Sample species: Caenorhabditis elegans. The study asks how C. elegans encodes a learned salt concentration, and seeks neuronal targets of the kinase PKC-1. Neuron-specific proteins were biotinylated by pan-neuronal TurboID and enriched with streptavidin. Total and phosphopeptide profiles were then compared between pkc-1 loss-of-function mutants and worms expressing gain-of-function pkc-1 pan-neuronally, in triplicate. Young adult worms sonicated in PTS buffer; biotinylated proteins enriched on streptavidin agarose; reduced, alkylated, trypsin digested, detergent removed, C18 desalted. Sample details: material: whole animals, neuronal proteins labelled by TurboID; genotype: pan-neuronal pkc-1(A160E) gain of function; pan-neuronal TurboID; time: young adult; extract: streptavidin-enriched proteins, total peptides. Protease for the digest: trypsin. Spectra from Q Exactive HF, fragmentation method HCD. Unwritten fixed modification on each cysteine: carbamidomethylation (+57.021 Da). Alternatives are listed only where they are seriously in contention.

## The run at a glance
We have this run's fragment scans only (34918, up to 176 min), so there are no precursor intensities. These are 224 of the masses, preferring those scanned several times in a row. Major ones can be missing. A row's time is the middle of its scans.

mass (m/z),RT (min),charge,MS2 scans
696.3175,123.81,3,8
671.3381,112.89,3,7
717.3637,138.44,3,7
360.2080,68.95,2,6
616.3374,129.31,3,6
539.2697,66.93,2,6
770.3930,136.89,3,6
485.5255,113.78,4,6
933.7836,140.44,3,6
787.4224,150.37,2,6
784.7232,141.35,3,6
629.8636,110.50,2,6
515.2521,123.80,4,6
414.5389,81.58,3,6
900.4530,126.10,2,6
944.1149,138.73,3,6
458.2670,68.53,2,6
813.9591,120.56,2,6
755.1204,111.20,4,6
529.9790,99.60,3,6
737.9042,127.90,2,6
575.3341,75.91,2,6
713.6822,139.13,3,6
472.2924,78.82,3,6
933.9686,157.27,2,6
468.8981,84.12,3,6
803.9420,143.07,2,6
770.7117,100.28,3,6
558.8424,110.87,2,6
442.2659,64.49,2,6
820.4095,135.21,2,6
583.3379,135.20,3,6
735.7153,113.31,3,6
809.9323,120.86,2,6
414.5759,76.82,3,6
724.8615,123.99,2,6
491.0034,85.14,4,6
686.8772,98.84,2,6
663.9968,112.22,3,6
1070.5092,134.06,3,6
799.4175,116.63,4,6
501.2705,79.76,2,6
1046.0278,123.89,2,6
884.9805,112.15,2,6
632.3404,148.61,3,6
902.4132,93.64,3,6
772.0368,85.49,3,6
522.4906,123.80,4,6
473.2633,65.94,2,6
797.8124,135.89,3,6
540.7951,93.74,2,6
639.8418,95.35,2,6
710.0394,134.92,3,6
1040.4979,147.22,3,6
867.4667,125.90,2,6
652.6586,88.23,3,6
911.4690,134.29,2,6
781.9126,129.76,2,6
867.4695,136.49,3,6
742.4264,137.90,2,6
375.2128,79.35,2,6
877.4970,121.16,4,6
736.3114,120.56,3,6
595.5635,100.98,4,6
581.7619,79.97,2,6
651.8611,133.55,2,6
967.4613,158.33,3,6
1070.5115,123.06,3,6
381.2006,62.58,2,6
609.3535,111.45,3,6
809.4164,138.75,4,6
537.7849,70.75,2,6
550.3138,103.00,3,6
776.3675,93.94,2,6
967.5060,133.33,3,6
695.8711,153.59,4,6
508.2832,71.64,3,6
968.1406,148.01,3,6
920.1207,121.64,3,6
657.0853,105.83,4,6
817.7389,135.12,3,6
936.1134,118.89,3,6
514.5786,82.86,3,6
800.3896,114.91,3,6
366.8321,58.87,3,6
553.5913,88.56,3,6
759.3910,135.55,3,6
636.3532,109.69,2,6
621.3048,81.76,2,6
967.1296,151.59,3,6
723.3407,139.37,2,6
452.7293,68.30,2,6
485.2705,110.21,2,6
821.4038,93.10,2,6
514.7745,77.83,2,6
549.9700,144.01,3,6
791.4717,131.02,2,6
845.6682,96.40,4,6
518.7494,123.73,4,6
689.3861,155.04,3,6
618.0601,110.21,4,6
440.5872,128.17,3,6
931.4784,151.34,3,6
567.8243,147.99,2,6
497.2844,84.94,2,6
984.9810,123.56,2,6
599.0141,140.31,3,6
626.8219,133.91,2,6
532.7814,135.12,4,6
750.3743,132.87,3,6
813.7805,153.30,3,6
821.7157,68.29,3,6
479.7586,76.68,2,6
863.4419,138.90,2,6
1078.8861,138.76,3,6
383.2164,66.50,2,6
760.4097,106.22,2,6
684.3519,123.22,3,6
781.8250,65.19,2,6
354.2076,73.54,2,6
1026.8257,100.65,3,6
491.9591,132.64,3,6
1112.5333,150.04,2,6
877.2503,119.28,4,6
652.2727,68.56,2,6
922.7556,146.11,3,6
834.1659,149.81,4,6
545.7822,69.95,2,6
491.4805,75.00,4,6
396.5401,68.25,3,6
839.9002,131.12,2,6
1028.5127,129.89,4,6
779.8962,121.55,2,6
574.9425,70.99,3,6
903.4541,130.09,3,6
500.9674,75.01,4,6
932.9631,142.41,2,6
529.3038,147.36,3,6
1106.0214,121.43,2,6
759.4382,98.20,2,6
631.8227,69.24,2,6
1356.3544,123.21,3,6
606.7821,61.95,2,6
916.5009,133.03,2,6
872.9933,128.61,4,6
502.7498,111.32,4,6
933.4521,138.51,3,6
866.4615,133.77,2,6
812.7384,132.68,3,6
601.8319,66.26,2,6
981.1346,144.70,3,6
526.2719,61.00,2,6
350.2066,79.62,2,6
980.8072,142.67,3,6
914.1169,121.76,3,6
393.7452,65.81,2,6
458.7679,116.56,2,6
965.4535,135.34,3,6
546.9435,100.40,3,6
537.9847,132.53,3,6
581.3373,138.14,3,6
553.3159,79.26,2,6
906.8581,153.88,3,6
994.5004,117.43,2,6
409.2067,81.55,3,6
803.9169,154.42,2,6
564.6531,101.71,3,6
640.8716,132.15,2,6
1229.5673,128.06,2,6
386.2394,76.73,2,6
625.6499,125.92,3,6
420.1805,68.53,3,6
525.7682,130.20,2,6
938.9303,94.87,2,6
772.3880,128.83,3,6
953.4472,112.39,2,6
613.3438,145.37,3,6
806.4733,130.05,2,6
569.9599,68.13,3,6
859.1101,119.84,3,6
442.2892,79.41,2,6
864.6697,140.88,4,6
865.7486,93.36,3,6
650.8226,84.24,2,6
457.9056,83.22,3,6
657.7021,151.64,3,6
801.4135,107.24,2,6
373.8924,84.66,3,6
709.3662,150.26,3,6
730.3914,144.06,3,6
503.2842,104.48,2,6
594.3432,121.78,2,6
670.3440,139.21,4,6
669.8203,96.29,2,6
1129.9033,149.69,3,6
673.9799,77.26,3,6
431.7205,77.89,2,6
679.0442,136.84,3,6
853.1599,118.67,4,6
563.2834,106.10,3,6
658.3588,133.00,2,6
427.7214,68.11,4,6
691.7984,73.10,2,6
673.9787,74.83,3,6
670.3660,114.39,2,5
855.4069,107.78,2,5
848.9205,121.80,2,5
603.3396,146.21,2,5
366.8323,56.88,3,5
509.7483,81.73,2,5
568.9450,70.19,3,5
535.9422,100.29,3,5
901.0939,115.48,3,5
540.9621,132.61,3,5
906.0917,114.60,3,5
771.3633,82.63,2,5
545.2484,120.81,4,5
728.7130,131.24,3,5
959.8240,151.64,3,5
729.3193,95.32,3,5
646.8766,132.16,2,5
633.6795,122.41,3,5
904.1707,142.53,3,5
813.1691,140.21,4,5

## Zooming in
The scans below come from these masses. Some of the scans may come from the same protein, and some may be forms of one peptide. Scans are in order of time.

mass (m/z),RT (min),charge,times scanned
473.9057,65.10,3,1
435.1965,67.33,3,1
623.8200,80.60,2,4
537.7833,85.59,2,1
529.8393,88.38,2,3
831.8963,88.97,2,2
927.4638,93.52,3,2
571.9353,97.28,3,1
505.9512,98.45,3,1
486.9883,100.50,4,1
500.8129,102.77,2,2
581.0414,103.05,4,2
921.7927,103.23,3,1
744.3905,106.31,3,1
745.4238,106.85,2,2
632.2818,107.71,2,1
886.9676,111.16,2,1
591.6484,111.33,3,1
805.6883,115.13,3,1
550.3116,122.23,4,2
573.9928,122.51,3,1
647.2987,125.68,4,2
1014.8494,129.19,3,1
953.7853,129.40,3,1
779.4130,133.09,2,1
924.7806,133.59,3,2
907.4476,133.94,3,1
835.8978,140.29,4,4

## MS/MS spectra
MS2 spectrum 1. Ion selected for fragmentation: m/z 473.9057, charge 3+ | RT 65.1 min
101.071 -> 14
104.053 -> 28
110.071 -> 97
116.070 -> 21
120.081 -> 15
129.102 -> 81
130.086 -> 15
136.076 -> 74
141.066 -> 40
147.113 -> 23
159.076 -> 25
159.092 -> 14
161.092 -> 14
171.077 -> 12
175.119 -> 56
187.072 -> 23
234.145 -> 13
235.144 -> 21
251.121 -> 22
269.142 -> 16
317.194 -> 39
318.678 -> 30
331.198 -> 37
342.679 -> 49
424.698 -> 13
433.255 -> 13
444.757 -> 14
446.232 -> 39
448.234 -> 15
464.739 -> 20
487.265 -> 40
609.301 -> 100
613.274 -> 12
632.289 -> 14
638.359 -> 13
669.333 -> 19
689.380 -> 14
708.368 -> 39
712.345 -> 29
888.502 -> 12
Peak assignments:
y1 +R	175.119
y3 +AA	317.194
y4 +E	446.232
y5 +Y	609.301
y6 +V	708.368
b5	613.274
b6 +V	712.345
Imm-M	104.053
Imm-H	110.071
Imm-Y	136.076
Putative IDs:
* HKSEMVVYEAAR 0.98
Protein: Probable coatomer subunit gamma (copg-1, Q22498)

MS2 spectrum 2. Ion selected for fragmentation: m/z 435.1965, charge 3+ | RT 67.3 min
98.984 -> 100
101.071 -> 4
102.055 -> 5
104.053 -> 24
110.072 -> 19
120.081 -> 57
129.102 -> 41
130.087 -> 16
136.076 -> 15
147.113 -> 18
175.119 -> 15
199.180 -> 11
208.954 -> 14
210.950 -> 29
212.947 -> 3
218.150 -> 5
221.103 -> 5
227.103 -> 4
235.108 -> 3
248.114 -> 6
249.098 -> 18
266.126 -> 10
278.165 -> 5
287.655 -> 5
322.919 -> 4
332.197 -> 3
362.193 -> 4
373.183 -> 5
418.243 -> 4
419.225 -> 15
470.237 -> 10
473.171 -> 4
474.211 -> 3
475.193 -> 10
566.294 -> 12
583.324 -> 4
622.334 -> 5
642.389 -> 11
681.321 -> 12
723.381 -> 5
Peak assignments:
y1 +K	147.113
y2 +A	218.150
y3 +N	332.197
y4 +S	419.225
y5 +F	566.294
y6 +D	681.321
b2 +QH	266.126
y1-18	129.102
y1-17	130.087
b2-18	248.114
b2-17	249.098
b4-18	474.211
b4-17	475.193
a1	101.071
internal-PE	227.103
internal-FS	235.108
internal-PEMD	473.171
Imm-E	102.055
Imm-M	104.053
Imm-H	110.072
Imm-F	120.081
Putative IDs:
* QHPEMDFSNAK 0.99
Protein: Nuclear migration protein nudC (nud-1, G5EE74)
Probably co-isolated: TRDPITGFKDR, charge 3, m/z 435.90; its peaks: y1 175.119, b3 373.183, y3 418.243, b4 470.237, b5 583.324, y5 622.334, y6 723.381

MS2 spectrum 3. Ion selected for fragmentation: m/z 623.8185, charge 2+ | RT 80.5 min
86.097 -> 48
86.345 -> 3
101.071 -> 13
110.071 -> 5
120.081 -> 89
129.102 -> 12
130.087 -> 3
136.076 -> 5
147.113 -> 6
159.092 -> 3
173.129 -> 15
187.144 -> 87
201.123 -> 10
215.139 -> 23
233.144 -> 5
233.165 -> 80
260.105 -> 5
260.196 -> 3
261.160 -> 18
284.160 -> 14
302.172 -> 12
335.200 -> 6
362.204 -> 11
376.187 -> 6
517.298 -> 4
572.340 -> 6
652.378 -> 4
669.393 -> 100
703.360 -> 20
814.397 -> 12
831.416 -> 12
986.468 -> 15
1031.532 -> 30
Peak assignments:
y1 +K	147.113
y3 +NT	362.204
y5 +PI	572.340
y6 +P	669.393
y6(2+)	335.200
b2 +FL	261.160
b3 +D	376.187
y1-18	129.102
y1-17	130.087
a2	233.165
Imm-L/I	86.097
Imm-F	120.081
Putative IDs:
* FLDSDPPINTK 0.99
Protein: Nuclear migration protein nudC (nud-1, G5EE74)

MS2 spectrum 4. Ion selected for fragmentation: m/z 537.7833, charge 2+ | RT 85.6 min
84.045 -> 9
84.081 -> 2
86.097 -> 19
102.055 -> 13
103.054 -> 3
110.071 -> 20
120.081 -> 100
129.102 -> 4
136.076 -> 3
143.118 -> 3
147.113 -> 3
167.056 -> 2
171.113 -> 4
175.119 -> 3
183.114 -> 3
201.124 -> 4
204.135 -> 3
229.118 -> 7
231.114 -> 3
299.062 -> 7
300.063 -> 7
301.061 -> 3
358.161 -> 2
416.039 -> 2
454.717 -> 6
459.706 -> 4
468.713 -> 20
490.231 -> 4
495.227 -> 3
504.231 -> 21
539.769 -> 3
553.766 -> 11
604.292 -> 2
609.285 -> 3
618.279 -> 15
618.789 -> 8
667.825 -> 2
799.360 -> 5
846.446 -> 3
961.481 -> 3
Peak assignments:
y1 +R	175.119
y7	846.446
y8 +D	961.481
b2 +ID	229.118
b3 +E	358.161
a2	201.124
Imm-E-18	84.045
Imm-L/I	86.097
Imm-E	102.055
Putative IDs:
* IDEVVNMVR 0.90
Protein: Coatomer subunit alpha (copa-1, Q9N4H7)

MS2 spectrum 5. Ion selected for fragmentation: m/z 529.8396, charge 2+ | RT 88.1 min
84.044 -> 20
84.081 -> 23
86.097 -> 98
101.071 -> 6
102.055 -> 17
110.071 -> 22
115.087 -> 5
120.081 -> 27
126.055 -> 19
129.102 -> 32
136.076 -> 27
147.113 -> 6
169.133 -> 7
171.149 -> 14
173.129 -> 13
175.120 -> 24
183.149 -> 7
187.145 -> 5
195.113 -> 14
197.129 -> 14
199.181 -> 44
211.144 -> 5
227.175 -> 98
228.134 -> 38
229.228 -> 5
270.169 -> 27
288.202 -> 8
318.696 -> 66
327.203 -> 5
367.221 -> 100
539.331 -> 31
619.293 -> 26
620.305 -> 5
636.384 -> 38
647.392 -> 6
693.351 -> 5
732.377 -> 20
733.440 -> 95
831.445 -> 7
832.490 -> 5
Peak assignments:
y1 +R	175.120
y5	539.331
y5(2+)	270.169
y6 +P	636.384
y6(2+)	318.696
y7 +P	733.440
y7(2+)	367.221
b2 +LL	227.175
a2	199.181
internal-VP-28	169.133
internal-PP	195.113
internal-VP	197.129
Imm-L/I	86.097
Putative IDs:
* LLVPPPPVAR 0.99
Protein: Coatomer subunit alpha (copa-1, Q9N4H7)

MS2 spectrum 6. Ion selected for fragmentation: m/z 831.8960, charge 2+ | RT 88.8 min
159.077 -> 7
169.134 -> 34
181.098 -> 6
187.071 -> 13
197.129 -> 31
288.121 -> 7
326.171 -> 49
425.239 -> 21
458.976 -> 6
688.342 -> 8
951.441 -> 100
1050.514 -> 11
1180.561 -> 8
Peak assignments:
y8	951.441
y9 +V	1050.514
y12(2+) +PVE	688.342
b2 +DA	187.071
b3 +T	288.121
a2	159.077
internal-PV-28	169.134
internal-PV	197.129
internal-PVE	326.171
internal-PVEV	425.239
Putative IDs:
* DATPVEVPIDNSDYK 0.90
Protein: Coatomer subunit alpha (copa-1, Q9N4H7)

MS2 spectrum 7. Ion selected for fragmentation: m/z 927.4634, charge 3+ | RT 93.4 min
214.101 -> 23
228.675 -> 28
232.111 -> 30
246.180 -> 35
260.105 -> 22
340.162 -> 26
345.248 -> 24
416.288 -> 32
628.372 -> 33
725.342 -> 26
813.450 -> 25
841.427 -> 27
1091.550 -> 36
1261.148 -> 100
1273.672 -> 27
Peak assignments:
y2 +VK	246.180
y3 +V	345.248
y4 +A	416.288
y6 +PD	628.372
y8 +GQ	813.450
y12	1273.672
y21(2+)	1091.550
y26(2+)	1261.148
b2 +QM	260.105
a2	232.111
internal-PGGGA	340.162
Putative IDs:
* QMPGGGAPSRPTGGQQAELFGQPDAVVK 0.90
Protein: Coatomer subunit alpha (copa-1, Q9N4H7)

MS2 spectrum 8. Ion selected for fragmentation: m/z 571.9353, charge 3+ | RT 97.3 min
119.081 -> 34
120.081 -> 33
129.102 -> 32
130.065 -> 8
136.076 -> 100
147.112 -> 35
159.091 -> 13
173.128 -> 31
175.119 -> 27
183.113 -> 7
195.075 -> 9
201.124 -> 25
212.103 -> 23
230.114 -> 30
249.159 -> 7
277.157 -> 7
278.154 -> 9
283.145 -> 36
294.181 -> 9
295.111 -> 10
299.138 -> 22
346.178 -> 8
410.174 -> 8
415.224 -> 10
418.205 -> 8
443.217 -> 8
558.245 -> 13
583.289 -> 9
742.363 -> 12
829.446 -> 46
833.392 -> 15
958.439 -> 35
Peak assignments:
y1 +R	175.119
y3 +MH	443.217
y4 +D	558.245
y6 +AL	742.363
y8 +SE	958.439
b2 +TQ	230.114
b2-18	212.103
Imm-Y	136.076
Putative IDs:
* TQYYTVSEALDMHR 0.90
Protein: 39S ribosomal protein L1, mitochondrial (mrpl-1, Q7KPW7)

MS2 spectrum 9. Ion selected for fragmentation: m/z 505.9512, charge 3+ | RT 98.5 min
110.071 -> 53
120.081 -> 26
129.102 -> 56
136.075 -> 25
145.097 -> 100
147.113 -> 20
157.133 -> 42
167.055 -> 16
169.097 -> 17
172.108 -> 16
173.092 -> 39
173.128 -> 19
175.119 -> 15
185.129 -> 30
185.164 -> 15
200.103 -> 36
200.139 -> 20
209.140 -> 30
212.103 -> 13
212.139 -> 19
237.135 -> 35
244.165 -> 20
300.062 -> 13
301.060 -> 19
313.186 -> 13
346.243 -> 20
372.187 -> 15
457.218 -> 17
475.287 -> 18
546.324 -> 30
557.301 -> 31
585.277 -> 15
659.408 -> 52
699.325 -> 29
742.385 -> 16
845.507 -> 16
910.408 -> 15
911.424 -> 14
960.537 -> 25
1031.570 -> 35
Peak assignments:
y1 +K	147.113
y3 +AK	346.243
y4 +E	475.287
y5 +A	546.324
y6 +L	659.408
y8 +SV	845.507
y9 +D	960.537
y10 +A	1031.570
b2 +TA	173.092
b4 +QA	372.187
y1-18	129.102
a2	145.097
internal-QAI	313.186
Putative IDs:
* TAQAIADSVLAEAKK 0.99
Protein: Protein disulfide-isomerase A6 homolog (pdi-6, Q11067)

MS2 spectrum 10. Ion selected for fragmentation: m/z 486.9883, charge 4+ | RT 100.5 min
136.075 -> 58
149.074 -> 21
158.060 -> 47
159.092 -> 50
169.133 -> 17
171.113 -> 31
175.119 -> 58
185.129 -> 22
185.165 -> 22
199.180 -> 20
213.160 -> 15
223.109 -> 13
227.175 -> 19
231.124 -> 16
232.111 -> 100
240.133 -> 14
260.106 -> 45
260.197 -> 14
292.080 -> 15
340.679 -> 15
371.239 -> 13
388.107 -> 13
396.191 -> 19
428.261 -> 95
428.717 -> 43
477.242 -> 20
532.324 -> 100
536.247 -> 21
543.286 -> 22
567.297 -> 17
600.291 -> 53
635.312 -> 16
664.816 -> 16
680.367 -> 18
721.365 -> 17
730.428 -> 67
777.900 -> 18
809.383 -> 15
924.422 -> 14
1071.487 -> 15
Peak assignments:
y1 +R	175.119
y3 +PV	371.239
y4 +G	428.261
y5 +D	543.286
y6(2+) +H	340.679
y7 +E	809.383
y8 +D	924.422
y9 +F	1071.487
y9(2+)	536.247
y10(2+) +K	600.291
y11(2+) +E	664.816
y12(2+) +L	721.365
y13(2+) +L	777.900
b2 +MC	292.080
y7-18(2+)	396.191
b7-18(2+)	428.717
Putative IDs:
* MCVLLEKFDEHDGPVR 0.99
Protein: Coatomer subunit alpha (copa-1, Q9N4H7)

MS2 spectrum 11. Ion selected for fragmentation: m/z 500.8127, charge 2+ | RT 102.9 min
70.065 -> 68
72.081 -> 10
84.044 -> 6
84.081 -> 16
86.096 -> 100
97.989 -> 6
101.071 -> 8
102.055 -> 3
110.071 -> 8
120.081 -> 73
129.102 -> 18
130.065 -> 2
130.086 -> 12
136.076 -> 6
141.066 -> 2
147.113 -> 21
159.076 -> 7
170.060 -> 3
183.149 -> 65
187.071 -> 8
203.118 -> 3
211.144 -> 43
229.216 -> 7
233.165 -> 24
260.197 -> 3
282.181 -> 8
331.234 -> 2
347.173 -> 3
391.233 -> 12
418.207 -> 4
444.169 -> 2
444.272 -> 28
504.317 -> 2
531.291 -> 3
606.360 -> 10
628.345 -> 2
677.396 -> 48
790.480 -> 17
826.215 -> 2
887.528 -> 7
Peak assignments:
y1 +K	147.113
y2 +I	260.197
y3 +A	331.234
y6 +AGF	606.360
y7 +A	677.396
y8 +I	790.480
y9 +P	887.528
y9(2+)	444.272
b2 +IP	211.144
y1-18	129.102
y1-17	130.086
a2	183.149
internal-PIA	282.181
internal-AAGF	347.173
Imm-P	70.065
Imm-K-17	84.081
Imm-L/I	86.096
Imm-F	120.081
Putative IDs:
* IPIAAGFAIK 0.99
Protein: Nuclear migration protein nudC (nud-1, G5EE74)

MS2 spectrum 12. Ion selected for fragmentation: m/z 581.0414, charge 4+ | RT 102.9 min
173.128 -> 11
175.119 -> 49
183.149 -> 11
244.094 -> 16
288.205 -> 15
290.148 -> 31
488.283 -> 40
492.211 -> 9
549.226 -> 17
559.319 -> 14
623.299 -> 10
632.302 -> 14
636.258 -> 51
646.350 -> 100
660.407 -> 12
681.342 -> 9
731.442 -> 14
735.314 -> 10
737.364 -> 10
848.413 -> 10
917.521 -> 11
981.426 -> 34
Peak assignments:
y1 +R	175.119
y2 +D	290.148
y4 +SD	492.211
y5 +G	549.226
y6 +S	636.258
y7 +V	735.314
y8 +L	848.413
b11(2+)	632.302
b13(2+) +PI	737.364
b11-18(2+)	623.299
Putative IDs:
* GVNWVAFHHTNPILVSGSDDR 0.90
Protein: Coatomer subunit alpha (copa-1, Q9N4H7)

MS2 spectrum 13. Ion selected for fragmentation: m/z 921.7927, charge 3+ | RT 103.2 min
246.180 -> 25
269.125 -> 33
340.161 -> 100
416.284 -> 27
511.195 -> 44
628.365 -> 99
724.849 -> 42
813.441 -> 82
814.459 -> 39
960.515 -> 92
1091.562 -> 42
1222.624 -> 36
Against scan 7, the neutral mass is about 17.01 Da lighter. Recurring here: scan 7's y2, y4, y6, y8 and y21(2+).
Peak assignments:
y2 +VK	246.180
y4 +AV	416.284
y6 +PD	628.365
y8 +GQ	813.441
y9 +F	960.515
y21(2+)	1091.562
b6	511.195
internal-PGGG	269.125
internal-PGGGA	340.161
Putative IDs:
* (pyro)-QMPGGGAPSRPTGGQQAELFGQPDAVVK 0.90
Protein: Coatomer subunit alpha (copa-1, Q9N4H7)

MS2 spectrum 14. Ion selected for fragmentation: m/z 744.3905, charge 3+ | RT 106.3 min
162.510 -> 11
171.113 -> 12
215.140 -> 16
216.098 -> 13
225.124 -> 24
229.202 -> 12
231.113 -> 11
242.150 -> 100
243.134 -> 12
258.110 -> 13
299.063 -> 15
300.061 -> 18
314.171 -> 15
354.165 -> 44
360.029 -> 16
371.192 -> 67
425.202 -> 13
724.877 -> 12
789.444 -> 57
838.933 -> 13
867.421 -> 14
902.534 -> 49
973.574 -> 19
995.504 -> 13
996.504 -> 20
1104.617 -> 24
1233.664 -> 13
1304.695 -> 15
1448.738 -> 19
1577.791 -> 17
Peak assignments:
y7	789.444
y8 +L	902.534
y9 +A	973.574
y10 +M	1104.617
y11 +E	1233.664
y12 +A	1304.695
y14 +SG	1448.738
y14(2+)	724.877
y15 +E	1577.791
y16(2+) +V	838.933
y19(2+) +ELA	995.504
b2 +LQ	242.150
b3 +E	371.192
b2-17	225.124
b3-17	354.165
internal-AV	171.113
internal-TI	215.140
internal-SGA	216.098
internal-EL	243.134
internal-QE	258.110
internal-ELA	314.171
Putative IDs:
* LQELAVESGAEMALGQDTIKK 0.99
Protein: 39S ribosomal protein L1, mitochondrial (mrpl-1, Q7KPW7)

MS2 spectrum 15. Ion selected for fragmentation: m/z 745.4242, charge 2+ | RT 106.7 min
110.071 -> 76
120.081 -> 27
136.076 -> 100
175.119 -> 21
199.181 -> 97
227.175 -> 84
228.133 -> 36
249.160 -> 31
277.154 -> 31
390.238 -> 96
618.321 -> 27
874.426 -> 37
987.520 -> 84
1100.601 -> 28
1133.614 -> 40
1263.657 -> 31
Peak assignments:
y1 +R	175.119
y6	618.321
y9 +IQQ	987.520
y10 +I	1100.601
y11 +Y	1263.657
b2 +LI	227.175
b3 +Y	390.238
a2	199.181
internal-IY-28	249.160
internal-IY	277.154
Imm-Y	136.076
Putative IDs:
* LIYIIQQGESIGR 0.99
Protein: Probable coatomer subunit gamma (copg-1, Q22498)

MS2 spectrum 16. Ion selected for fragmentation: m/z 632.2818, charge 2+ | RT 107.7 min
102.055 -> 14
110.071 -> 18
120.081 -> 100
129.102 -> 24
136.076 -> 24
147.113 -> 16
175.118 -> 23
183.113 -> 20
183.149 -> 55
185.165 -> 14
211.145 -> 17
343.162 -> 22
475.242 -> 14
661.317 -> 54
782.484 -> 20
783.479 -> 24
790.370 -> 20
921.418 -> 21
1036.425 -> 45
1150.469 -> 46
Peak assignments:
y1 +R	175.118
y3 +WN	475.242
y4 +W	661.317
y5 +E	790.370
y6 +M	921.418
y7 +D	1036.425
y8 +N	1150.469
b3 +IND	343.162
Imm-E	102.055
Putative IDs:
* INDMEWWNR 0.99
Protein: Nuclear migration protein nudC (nud-1, G5EE74)

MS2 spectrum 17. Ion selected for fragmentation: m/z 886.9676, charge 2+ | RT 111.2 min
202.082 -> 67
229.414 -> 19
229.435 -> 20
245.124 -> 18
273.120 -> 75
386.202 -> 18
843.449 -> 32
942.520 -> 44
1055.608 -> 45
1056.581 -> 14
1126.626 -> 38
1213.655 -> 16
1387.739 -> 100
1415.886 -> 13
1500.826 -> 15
Peak assignments:
y7	843.449
y8 +V	942.520
y9 +I	1055.608
y10 +A	1126.626
y11 +S	1213.655
y13 +SS	1387.739
y14 +I	1500.826
b2 +NS	202.082
b3 +A	273.120
b4 +I	386.202
a3	245.124
Putative IDs:
* NSAISSSAIVSSIHLMR 0.99
Protein: Probable coatomer subunit gamma (copg-1, Q22498)

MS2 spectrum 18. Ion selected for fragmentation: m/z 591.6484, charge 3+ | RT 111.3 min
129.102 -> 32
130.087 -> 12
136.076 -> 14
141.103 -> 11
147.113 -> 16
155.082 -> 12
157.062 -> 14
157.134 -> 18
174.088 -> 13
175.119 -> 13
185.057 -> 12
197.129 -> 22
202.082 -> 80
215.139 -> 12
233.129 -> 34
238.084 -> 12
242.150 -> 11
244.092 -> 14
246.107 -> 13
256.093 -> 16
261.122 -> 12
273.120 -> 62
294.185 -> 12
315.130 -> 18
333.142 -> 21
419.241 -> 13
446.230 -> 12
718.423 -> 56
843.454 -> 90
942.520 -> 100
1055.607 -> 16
The same neutral mass as scan 17, at another charge and at about the same time. The peaks in common include that scan's b2, b3, y7, y8 and y9.
Peak assignments:
y1 +R	175.119
y3 +LM	419.241
y7	843.454
y8 +V	942.520
y9 +I	1055.607
b2 +NS	202.082
b3 +A	273.120
b2-17	185.057
b3-17	256.093
a2	174.088
internal-SSA	246.107
internal-SSSA	333.142
Putative IDs:
* NSAISSSAIVSSIHLMR 0.90
Protein: Probable coatomer subunit gamma (copg-1, Q22498)

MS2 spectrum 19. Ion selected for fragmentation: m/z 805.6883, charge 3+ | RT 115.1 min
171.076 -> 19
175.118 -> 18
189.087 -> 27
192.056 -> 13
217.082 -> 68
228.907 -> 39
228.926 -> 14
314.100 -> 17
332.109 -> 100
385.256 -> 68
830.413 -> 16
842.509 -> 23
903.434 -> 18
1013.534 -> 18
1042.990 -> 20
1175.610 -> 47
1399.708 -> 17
Peak assignments:
y1 +R	175.118
y3 +PL	385.256
y8	842.509
y11 +SDM	1175.610
y13 +SH	1399.708
y16(2+) +FCV	903.434
b2 +TD	217.082
b3 +D	332.109
b3-18	314.100
a2	189.087
Putative IDs:
* TDDYDFCVSHSDMGSSILPLR 0.90
Protein: 39S ribosomal protein L1, mitochondrial (mrpl-1, Q7KPW7)

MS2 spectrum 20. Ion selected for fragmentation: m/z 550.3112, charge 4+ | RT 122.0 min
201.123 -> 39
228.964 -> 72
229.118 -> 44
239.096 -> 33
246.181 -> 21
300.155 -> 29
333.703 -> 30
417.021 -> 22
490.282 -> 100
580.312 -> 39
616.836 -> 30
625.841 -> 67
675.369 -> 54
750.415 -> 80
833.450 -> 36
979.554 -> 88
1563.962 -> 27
Peak assignments:
y2 +VK	246.181
y8	979.554
y8(2+)	490.282
y11(2+) +EAA	625.841
y12(2+) +V	675.369
b5	580.312
b7 +IG	750.415
y11-18(2+)	616.836
internal-VE-28	201.123
internal-VE	229.118
internal-VEA	300.155
Putative IDs:
* LLHDTIGVVEAAPFKDVFVK 0.90
Protein: Coatomer subunit alpha (copa-1, Q9N4H7)

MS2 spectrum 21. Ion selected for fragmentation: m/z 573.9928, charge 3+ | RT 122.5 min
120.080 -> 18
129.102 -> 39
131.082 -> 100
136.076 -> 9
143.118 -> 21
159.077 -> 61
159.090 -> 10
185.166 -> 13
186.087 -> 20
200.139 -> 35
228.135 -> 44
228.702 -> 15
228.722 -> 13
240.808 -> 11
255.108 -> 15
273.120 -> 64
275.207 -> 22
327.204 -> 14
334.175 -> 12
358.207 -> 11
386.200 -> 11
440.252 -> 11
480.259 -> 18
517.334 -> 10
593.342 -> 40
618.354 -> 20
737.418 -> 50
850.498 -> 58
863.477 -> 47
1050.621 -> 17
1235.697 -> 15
Peak assignments:
y2 +KK	275.207
y4 +LE	517.334
y6 +GY	737.418
y7 +I	850.498
y9 +SI	1050.621
y11 +GQ	1235.697
y11(2+)	618.354
b2 +SA	159.077
b3 +N	273.120
b4 +L	386.200
y1-18	129.102
b3-18	255.108
a2	131.082
a4	358.207
internal-AN	186.087
internal-NL-28	200.139
internal-NL	228.135
internal-NLV	327.204
internal-IGY	334.175
Imm-Y	136.076
Putative IDs:
* SANLVGQSIIGYLEKK 0.99
Protein: Coatomer subunit alpha (copa-1, Q9N4H7)

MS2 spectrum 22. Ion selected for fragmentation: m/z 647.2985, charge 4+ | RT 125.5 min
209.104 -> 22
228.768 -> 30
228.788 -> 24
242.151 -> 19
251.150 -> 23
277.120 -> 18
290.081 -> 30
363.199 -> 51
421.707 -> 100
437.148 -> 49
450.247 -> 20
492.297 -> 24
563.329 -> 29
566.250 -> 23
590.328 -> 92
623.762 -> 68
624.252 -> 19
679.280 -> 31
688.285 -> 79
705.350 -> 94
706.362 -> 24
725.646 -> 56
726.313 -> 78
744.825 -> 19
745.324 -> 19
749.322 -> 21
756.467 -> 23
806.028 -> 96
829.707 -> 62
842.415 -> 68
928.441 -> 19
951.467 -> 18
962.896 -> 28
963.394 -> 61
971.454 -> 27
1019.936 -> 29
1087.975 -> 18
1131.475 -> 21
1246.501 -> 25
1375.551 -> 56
Peak assignments:
y3 +STR	363.199
y5 +NL	590.328
y6 +D	705.350
y7 +H	842.415
y7(2+)	421.707
y8 +E	971.454
y9 +C	1131.475
y9(2+)	566.250
y10 +D	1246.501
y10(2+)	623.762
y11 +E	1375.551
y11(2+)	688.285
y12(2+) +I	744.825
y15(2+) +CEF	962.896
y17(2+) +HL	1087.975
y17(3+)	725.646
y18(3+) +A	749.322
y20(3+) +GL	806.028
y21(3+) +A	829.707
b9	951.467
y11-18(2+)	679.280
internal-AH	209.104
internal-AGL	242.151
internal-HL	251.150
internal-EF	277.120
internal-CE	290.081
internal-CEF	437.148
y12(2+) isotope	745.324
y15(2+) isotope	963.394
Putative IDs:
* VAGLAHLCEFIEDCEHDNLSTR 0.99
Protein: Probable coatomer subunit gamma (copg-1, Q22498)

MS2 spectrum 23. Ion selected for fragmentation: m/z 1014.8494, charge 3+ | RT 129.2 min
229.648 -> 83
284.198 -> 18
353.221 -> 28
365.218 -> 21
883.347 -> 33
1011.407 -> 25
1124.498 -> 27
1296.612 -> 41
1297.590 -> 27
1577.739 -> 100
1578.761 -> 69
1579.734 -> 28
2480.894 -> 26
Peak assignments:
y7	883.347
y8 +Q	1011.407
y9 +L	1124.498
y14	1577.739
b3 +AIV	284.198
b4-18	353.221
Putative IDs:
* AIVSLPQTTPSEIQPAITALQMCCTSPK 0.60
* something else 0.40
Protein: Probable coatomer subunit gamma (copg-1, Q22498), if the peptide is right

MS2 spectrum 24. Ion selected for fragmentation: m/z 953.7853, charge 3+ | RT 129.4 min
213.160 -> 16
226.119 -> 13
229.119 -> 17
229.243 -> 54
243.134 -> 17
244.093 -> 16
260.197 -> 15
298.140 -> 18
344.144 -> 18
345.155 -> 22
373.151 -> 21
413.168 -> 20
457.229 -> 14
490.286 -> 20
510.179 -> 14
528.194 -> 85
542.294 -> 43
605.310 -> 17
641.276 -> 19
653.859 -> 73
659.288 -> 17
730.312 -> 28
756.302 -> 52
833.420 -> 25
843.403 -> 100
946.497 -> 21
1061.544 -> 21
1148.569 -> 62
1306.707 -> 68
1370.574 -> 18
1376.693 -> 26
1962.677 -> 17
Peak assignments:
y4	490.286
y5 +D	605.310
y7 +DL	833.420
y8 +I	946.497
y9 +D	1061.544
y10 +S	1148.569
y12 +DL	1376.693
b6	659.288
b7 +A	730.312
b8 +L	843.403
b13	1370.574
y2-18	243.134
b6-18	641.276
internal-DGA	244.093
internal-PAE	298.140
internal-DDI	344.144
internal-PAED	413.168
internal-DIDL	457.229
internal-PAEDD	528.194
Putative IDs:
* WDGKDGALPAEDDIDLSDIDLDKTEL 0.90
Protein: Protein disulfide-isomerase A6 homolog (pdi-6, Q11067)

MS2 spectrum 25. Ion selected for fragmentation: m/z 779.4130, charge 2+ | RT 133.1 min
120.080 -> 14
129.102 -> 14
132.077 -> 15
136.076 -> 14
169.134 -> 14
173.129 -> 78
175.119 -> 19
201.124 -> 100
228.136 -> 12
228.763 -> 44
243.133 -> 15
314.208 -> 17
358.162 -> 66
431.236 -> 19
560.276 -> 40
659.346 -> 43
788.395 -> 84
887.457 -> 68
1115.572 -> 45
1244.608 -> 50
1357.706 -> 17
Peak assignments:
y1 +R	175.119
y3 +QQ	431.236
y4 +E	560.276
y5 +V	659.346
y6 +E	788.395
y7 +V	887.457
y9 +DL	1115.572
y10 +E	1244.608
y11 +L	1357.706
b2 +SI	201.124
b3 +L	314.208
a2	173.129
internal-LE	243.133
internal-LED	358.162
Putative IDs:
* SILEDLVEVEQQR 0.99
Protein: Signal recognition particle subunit SRP72 (srpa-72, P91240)

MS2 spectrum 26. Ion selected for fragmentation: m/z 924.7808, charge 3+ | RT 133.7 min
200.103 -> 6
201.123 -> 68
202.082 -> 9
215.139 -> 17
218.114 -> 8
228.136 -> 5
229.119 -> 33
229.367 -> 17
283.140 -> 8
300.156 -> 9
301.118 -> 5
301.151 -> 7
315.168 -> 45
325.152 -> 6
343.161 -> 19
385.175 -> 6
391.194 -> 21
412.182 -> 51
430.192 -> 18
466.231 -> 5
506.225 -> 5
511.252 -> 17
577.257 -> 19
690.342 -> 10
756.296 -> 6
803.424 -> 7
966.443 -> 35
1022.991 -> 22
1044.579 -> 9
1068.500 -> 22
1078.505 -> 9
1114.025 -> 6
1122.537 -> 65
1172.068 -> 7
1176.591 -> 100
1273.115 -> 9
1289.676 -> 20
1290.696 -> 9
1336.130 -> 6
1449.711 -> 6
Peak assignments:
y3 +TDR	391.194
y4 +D	506.225
y5 +A	577.257
y6 +I	690.342
y7 +I	803.424
y10 +PFE	1176.591
y11 +L	1289.676
y17(2+)	966.443
y18(2+) +L	1022.991
y20(2+) +AQ	1122.537
y21(2+) +V	1172.068
b2 +DI	229.119
b3 +N	343.161
b4 +S	430.192
y19-17(2+)	1078.505
y20-17(2+)	1114.025
b3-18	325.152
b4-18	412.182
b5-18	511.252
a2	201.123
a3	315.168
internal-AQ	200.103
internal-NS	202.082
internal-NSV-18	283.140
internal-IAD	300.156
internal-NSV	301.151
Putative IDs:
* DINSVAQLSNCGSHLPFEIIADTDR 0.99
Protein: Thioredoxin domain-containing protein (prdx-6, Q8MXT1)

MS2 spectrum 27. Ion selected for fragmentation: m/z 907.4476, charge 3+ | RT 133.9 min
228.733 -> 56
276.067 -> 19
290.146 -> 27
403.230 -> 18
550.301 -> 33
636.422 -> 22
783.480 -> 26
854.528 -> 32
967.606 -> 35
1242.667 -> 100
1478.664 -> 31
Peak assignments:
y2 +DR	290.146
y3 +I	403.230
y4 +F	550.301
y13	1478.664
b6	636.422
b7 +F	783.480
b8 +A	854.528
b9 +L	967.606
b11 +CD	1242.667
internal-CD	276.067
Putative IDs:
* AVRPVLFALCDPDTSDENGLFIDR 0.90
Protein: Retinol dehydrogenase 13 (dhs-24, Q9U1Y6)

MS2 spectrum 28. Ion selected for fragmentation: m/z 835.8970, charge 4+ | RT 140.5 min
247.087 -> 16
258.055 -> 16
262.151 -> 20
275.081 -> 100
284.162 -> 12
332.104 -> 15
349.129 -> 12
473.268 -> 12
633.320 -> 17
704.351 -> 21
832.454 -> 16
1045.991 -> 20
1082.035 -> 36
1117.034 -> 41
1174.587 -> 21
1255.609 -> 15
Peak assignments:
y2 +SR	262.151
y5 +ELE	633.320
y6 +A	704.351
y7 +K	832.454
y8(2+) +L	473.268
y19(2+)	1045.991
y21(2+) +AA	1117.034
b2 +NC	275.081
b3 +G	332.104
b2-17	258.055
a2	247.087
Putative IDs:
* NCGQTSLAYLAAATHGYSAEAEELKAELESR 0.90
Protein: Coatomer subunit alpha (copa-1, Q9N4H7)

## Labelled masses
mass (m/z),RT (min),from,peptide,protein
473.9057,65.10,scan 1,HKSEMVVYEAAR,copg-1
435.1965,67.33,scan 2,QHPEMDFSNAK,nud-1
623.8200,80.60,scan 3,FLDSDPPINTK,nud-1
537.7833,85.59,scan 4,IDEVVNMVR,copa-1
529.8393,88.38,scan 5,LLVPPPPVAR,copa-1
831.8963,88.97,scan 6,DATPVEVPIDNSDYK,copa-1
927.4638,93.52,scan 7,QMPGGGAPSRPTGGQQAELFGQPDAVVK,copa-1
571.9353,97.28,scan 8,TQYYTVSEALDMHR,mrpl-1
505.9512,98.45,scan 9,TAQAIADSVLAEAKK,pdi-6
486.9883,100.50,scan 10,MCVLLEKFDEHDGPVR,copa-1
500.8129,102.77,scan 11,IPIAAGFAIK,nud-1
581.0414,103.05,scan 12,GVNWVAFHHTNPILVSGSDDR,copa-1
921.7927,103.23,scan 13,(pyro)-QMPGGGAPSRPTGGQQAELFGQPDAVVK,copa-1
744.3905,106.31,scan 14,LQELAVESGAEMALGQDTIKK,mrpl-1
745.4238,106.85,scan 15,LIYIIQQGESIGR,copg-1
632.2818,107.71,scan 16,INDMEWWNR,nud-1
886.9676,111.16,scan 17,NSAISSSAIVSSIHLMR,copg-1
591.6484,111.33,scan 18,NSAISSSAIVSSIHLMR,copg-1
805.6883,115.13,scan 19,TDDYDFCVSHSDMGSSILPLR,mrpl-1
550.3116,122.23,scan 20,LLHDTIGVVEAAPFKDVFVK,copa-1
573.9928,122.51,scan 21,SANLVGQSIIGYLEKK,copa-1
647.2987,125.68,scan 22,VAGLAHLCEFIEDCEHDNLSTR,copg-1
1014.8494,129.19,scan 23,AIVSLPQTTPSEIQPAITALQMCCTSPK (uncertain),"copg-1, if the peptide is right"
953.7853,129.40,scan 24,WDGKDGALPAEDDIDLSDIDLDKTEL,pdi-6
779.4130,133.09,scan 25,SILEDLVEVEQQR,srpa-72
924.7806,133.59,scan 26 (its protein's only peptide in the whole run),DINSVAQLSNCGSHLPFEIIADTDR,prdx-6 (rests on one peptide)
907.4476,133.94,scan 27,AVRPVLFALCDPDTSDENGLFIDR,dhs-24
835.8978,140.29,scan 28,NCGQTSLAYLAAATHGYSAEAEELKAELESR,copa-1

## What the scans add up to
- Scans 1, 15, 17, 18 and 22: 4 peptides of Probable coatomer subunit gamma (copg-1, Q22498). These scans cover residues 47-59, 148-164, 256-267 and 428-449 of its 870 residues. Scan 23 may belong here too.
- Scans 2, 3, 11 and 16: 4 peptides of Nuclear migration protein nudC (nud-1, G5EE74). These scans cover residues 174-183, 237-256 and 308-318 of its 320 residues.
- Scans 4, 5, 6, 7, 10, 12, 13, 20, 21 and 28: 9 peptides of Coatomer subunit alpha (copa-1, Q9N4H7). These scans cover residues 42-57, 173-200, 209-229, 588-602, 612-636, 755-785, 798-807 and 950-969 of its 1232 residues.
- Scans 8, 14 and 19: 3 peptides of 39S ribosomal protein L1, mitochondrial (mrpl-1, Q7KPW7). These scans cover residues 109-122, 184-204 and 212-232 of its 377 residues.
- Scans 9 and 24: 2 peptides of Protein disulfide-isomerase A6 homolog (pdi-6, Q11067). These scans cover residues 118-132 and 415-440 of its 440 residues.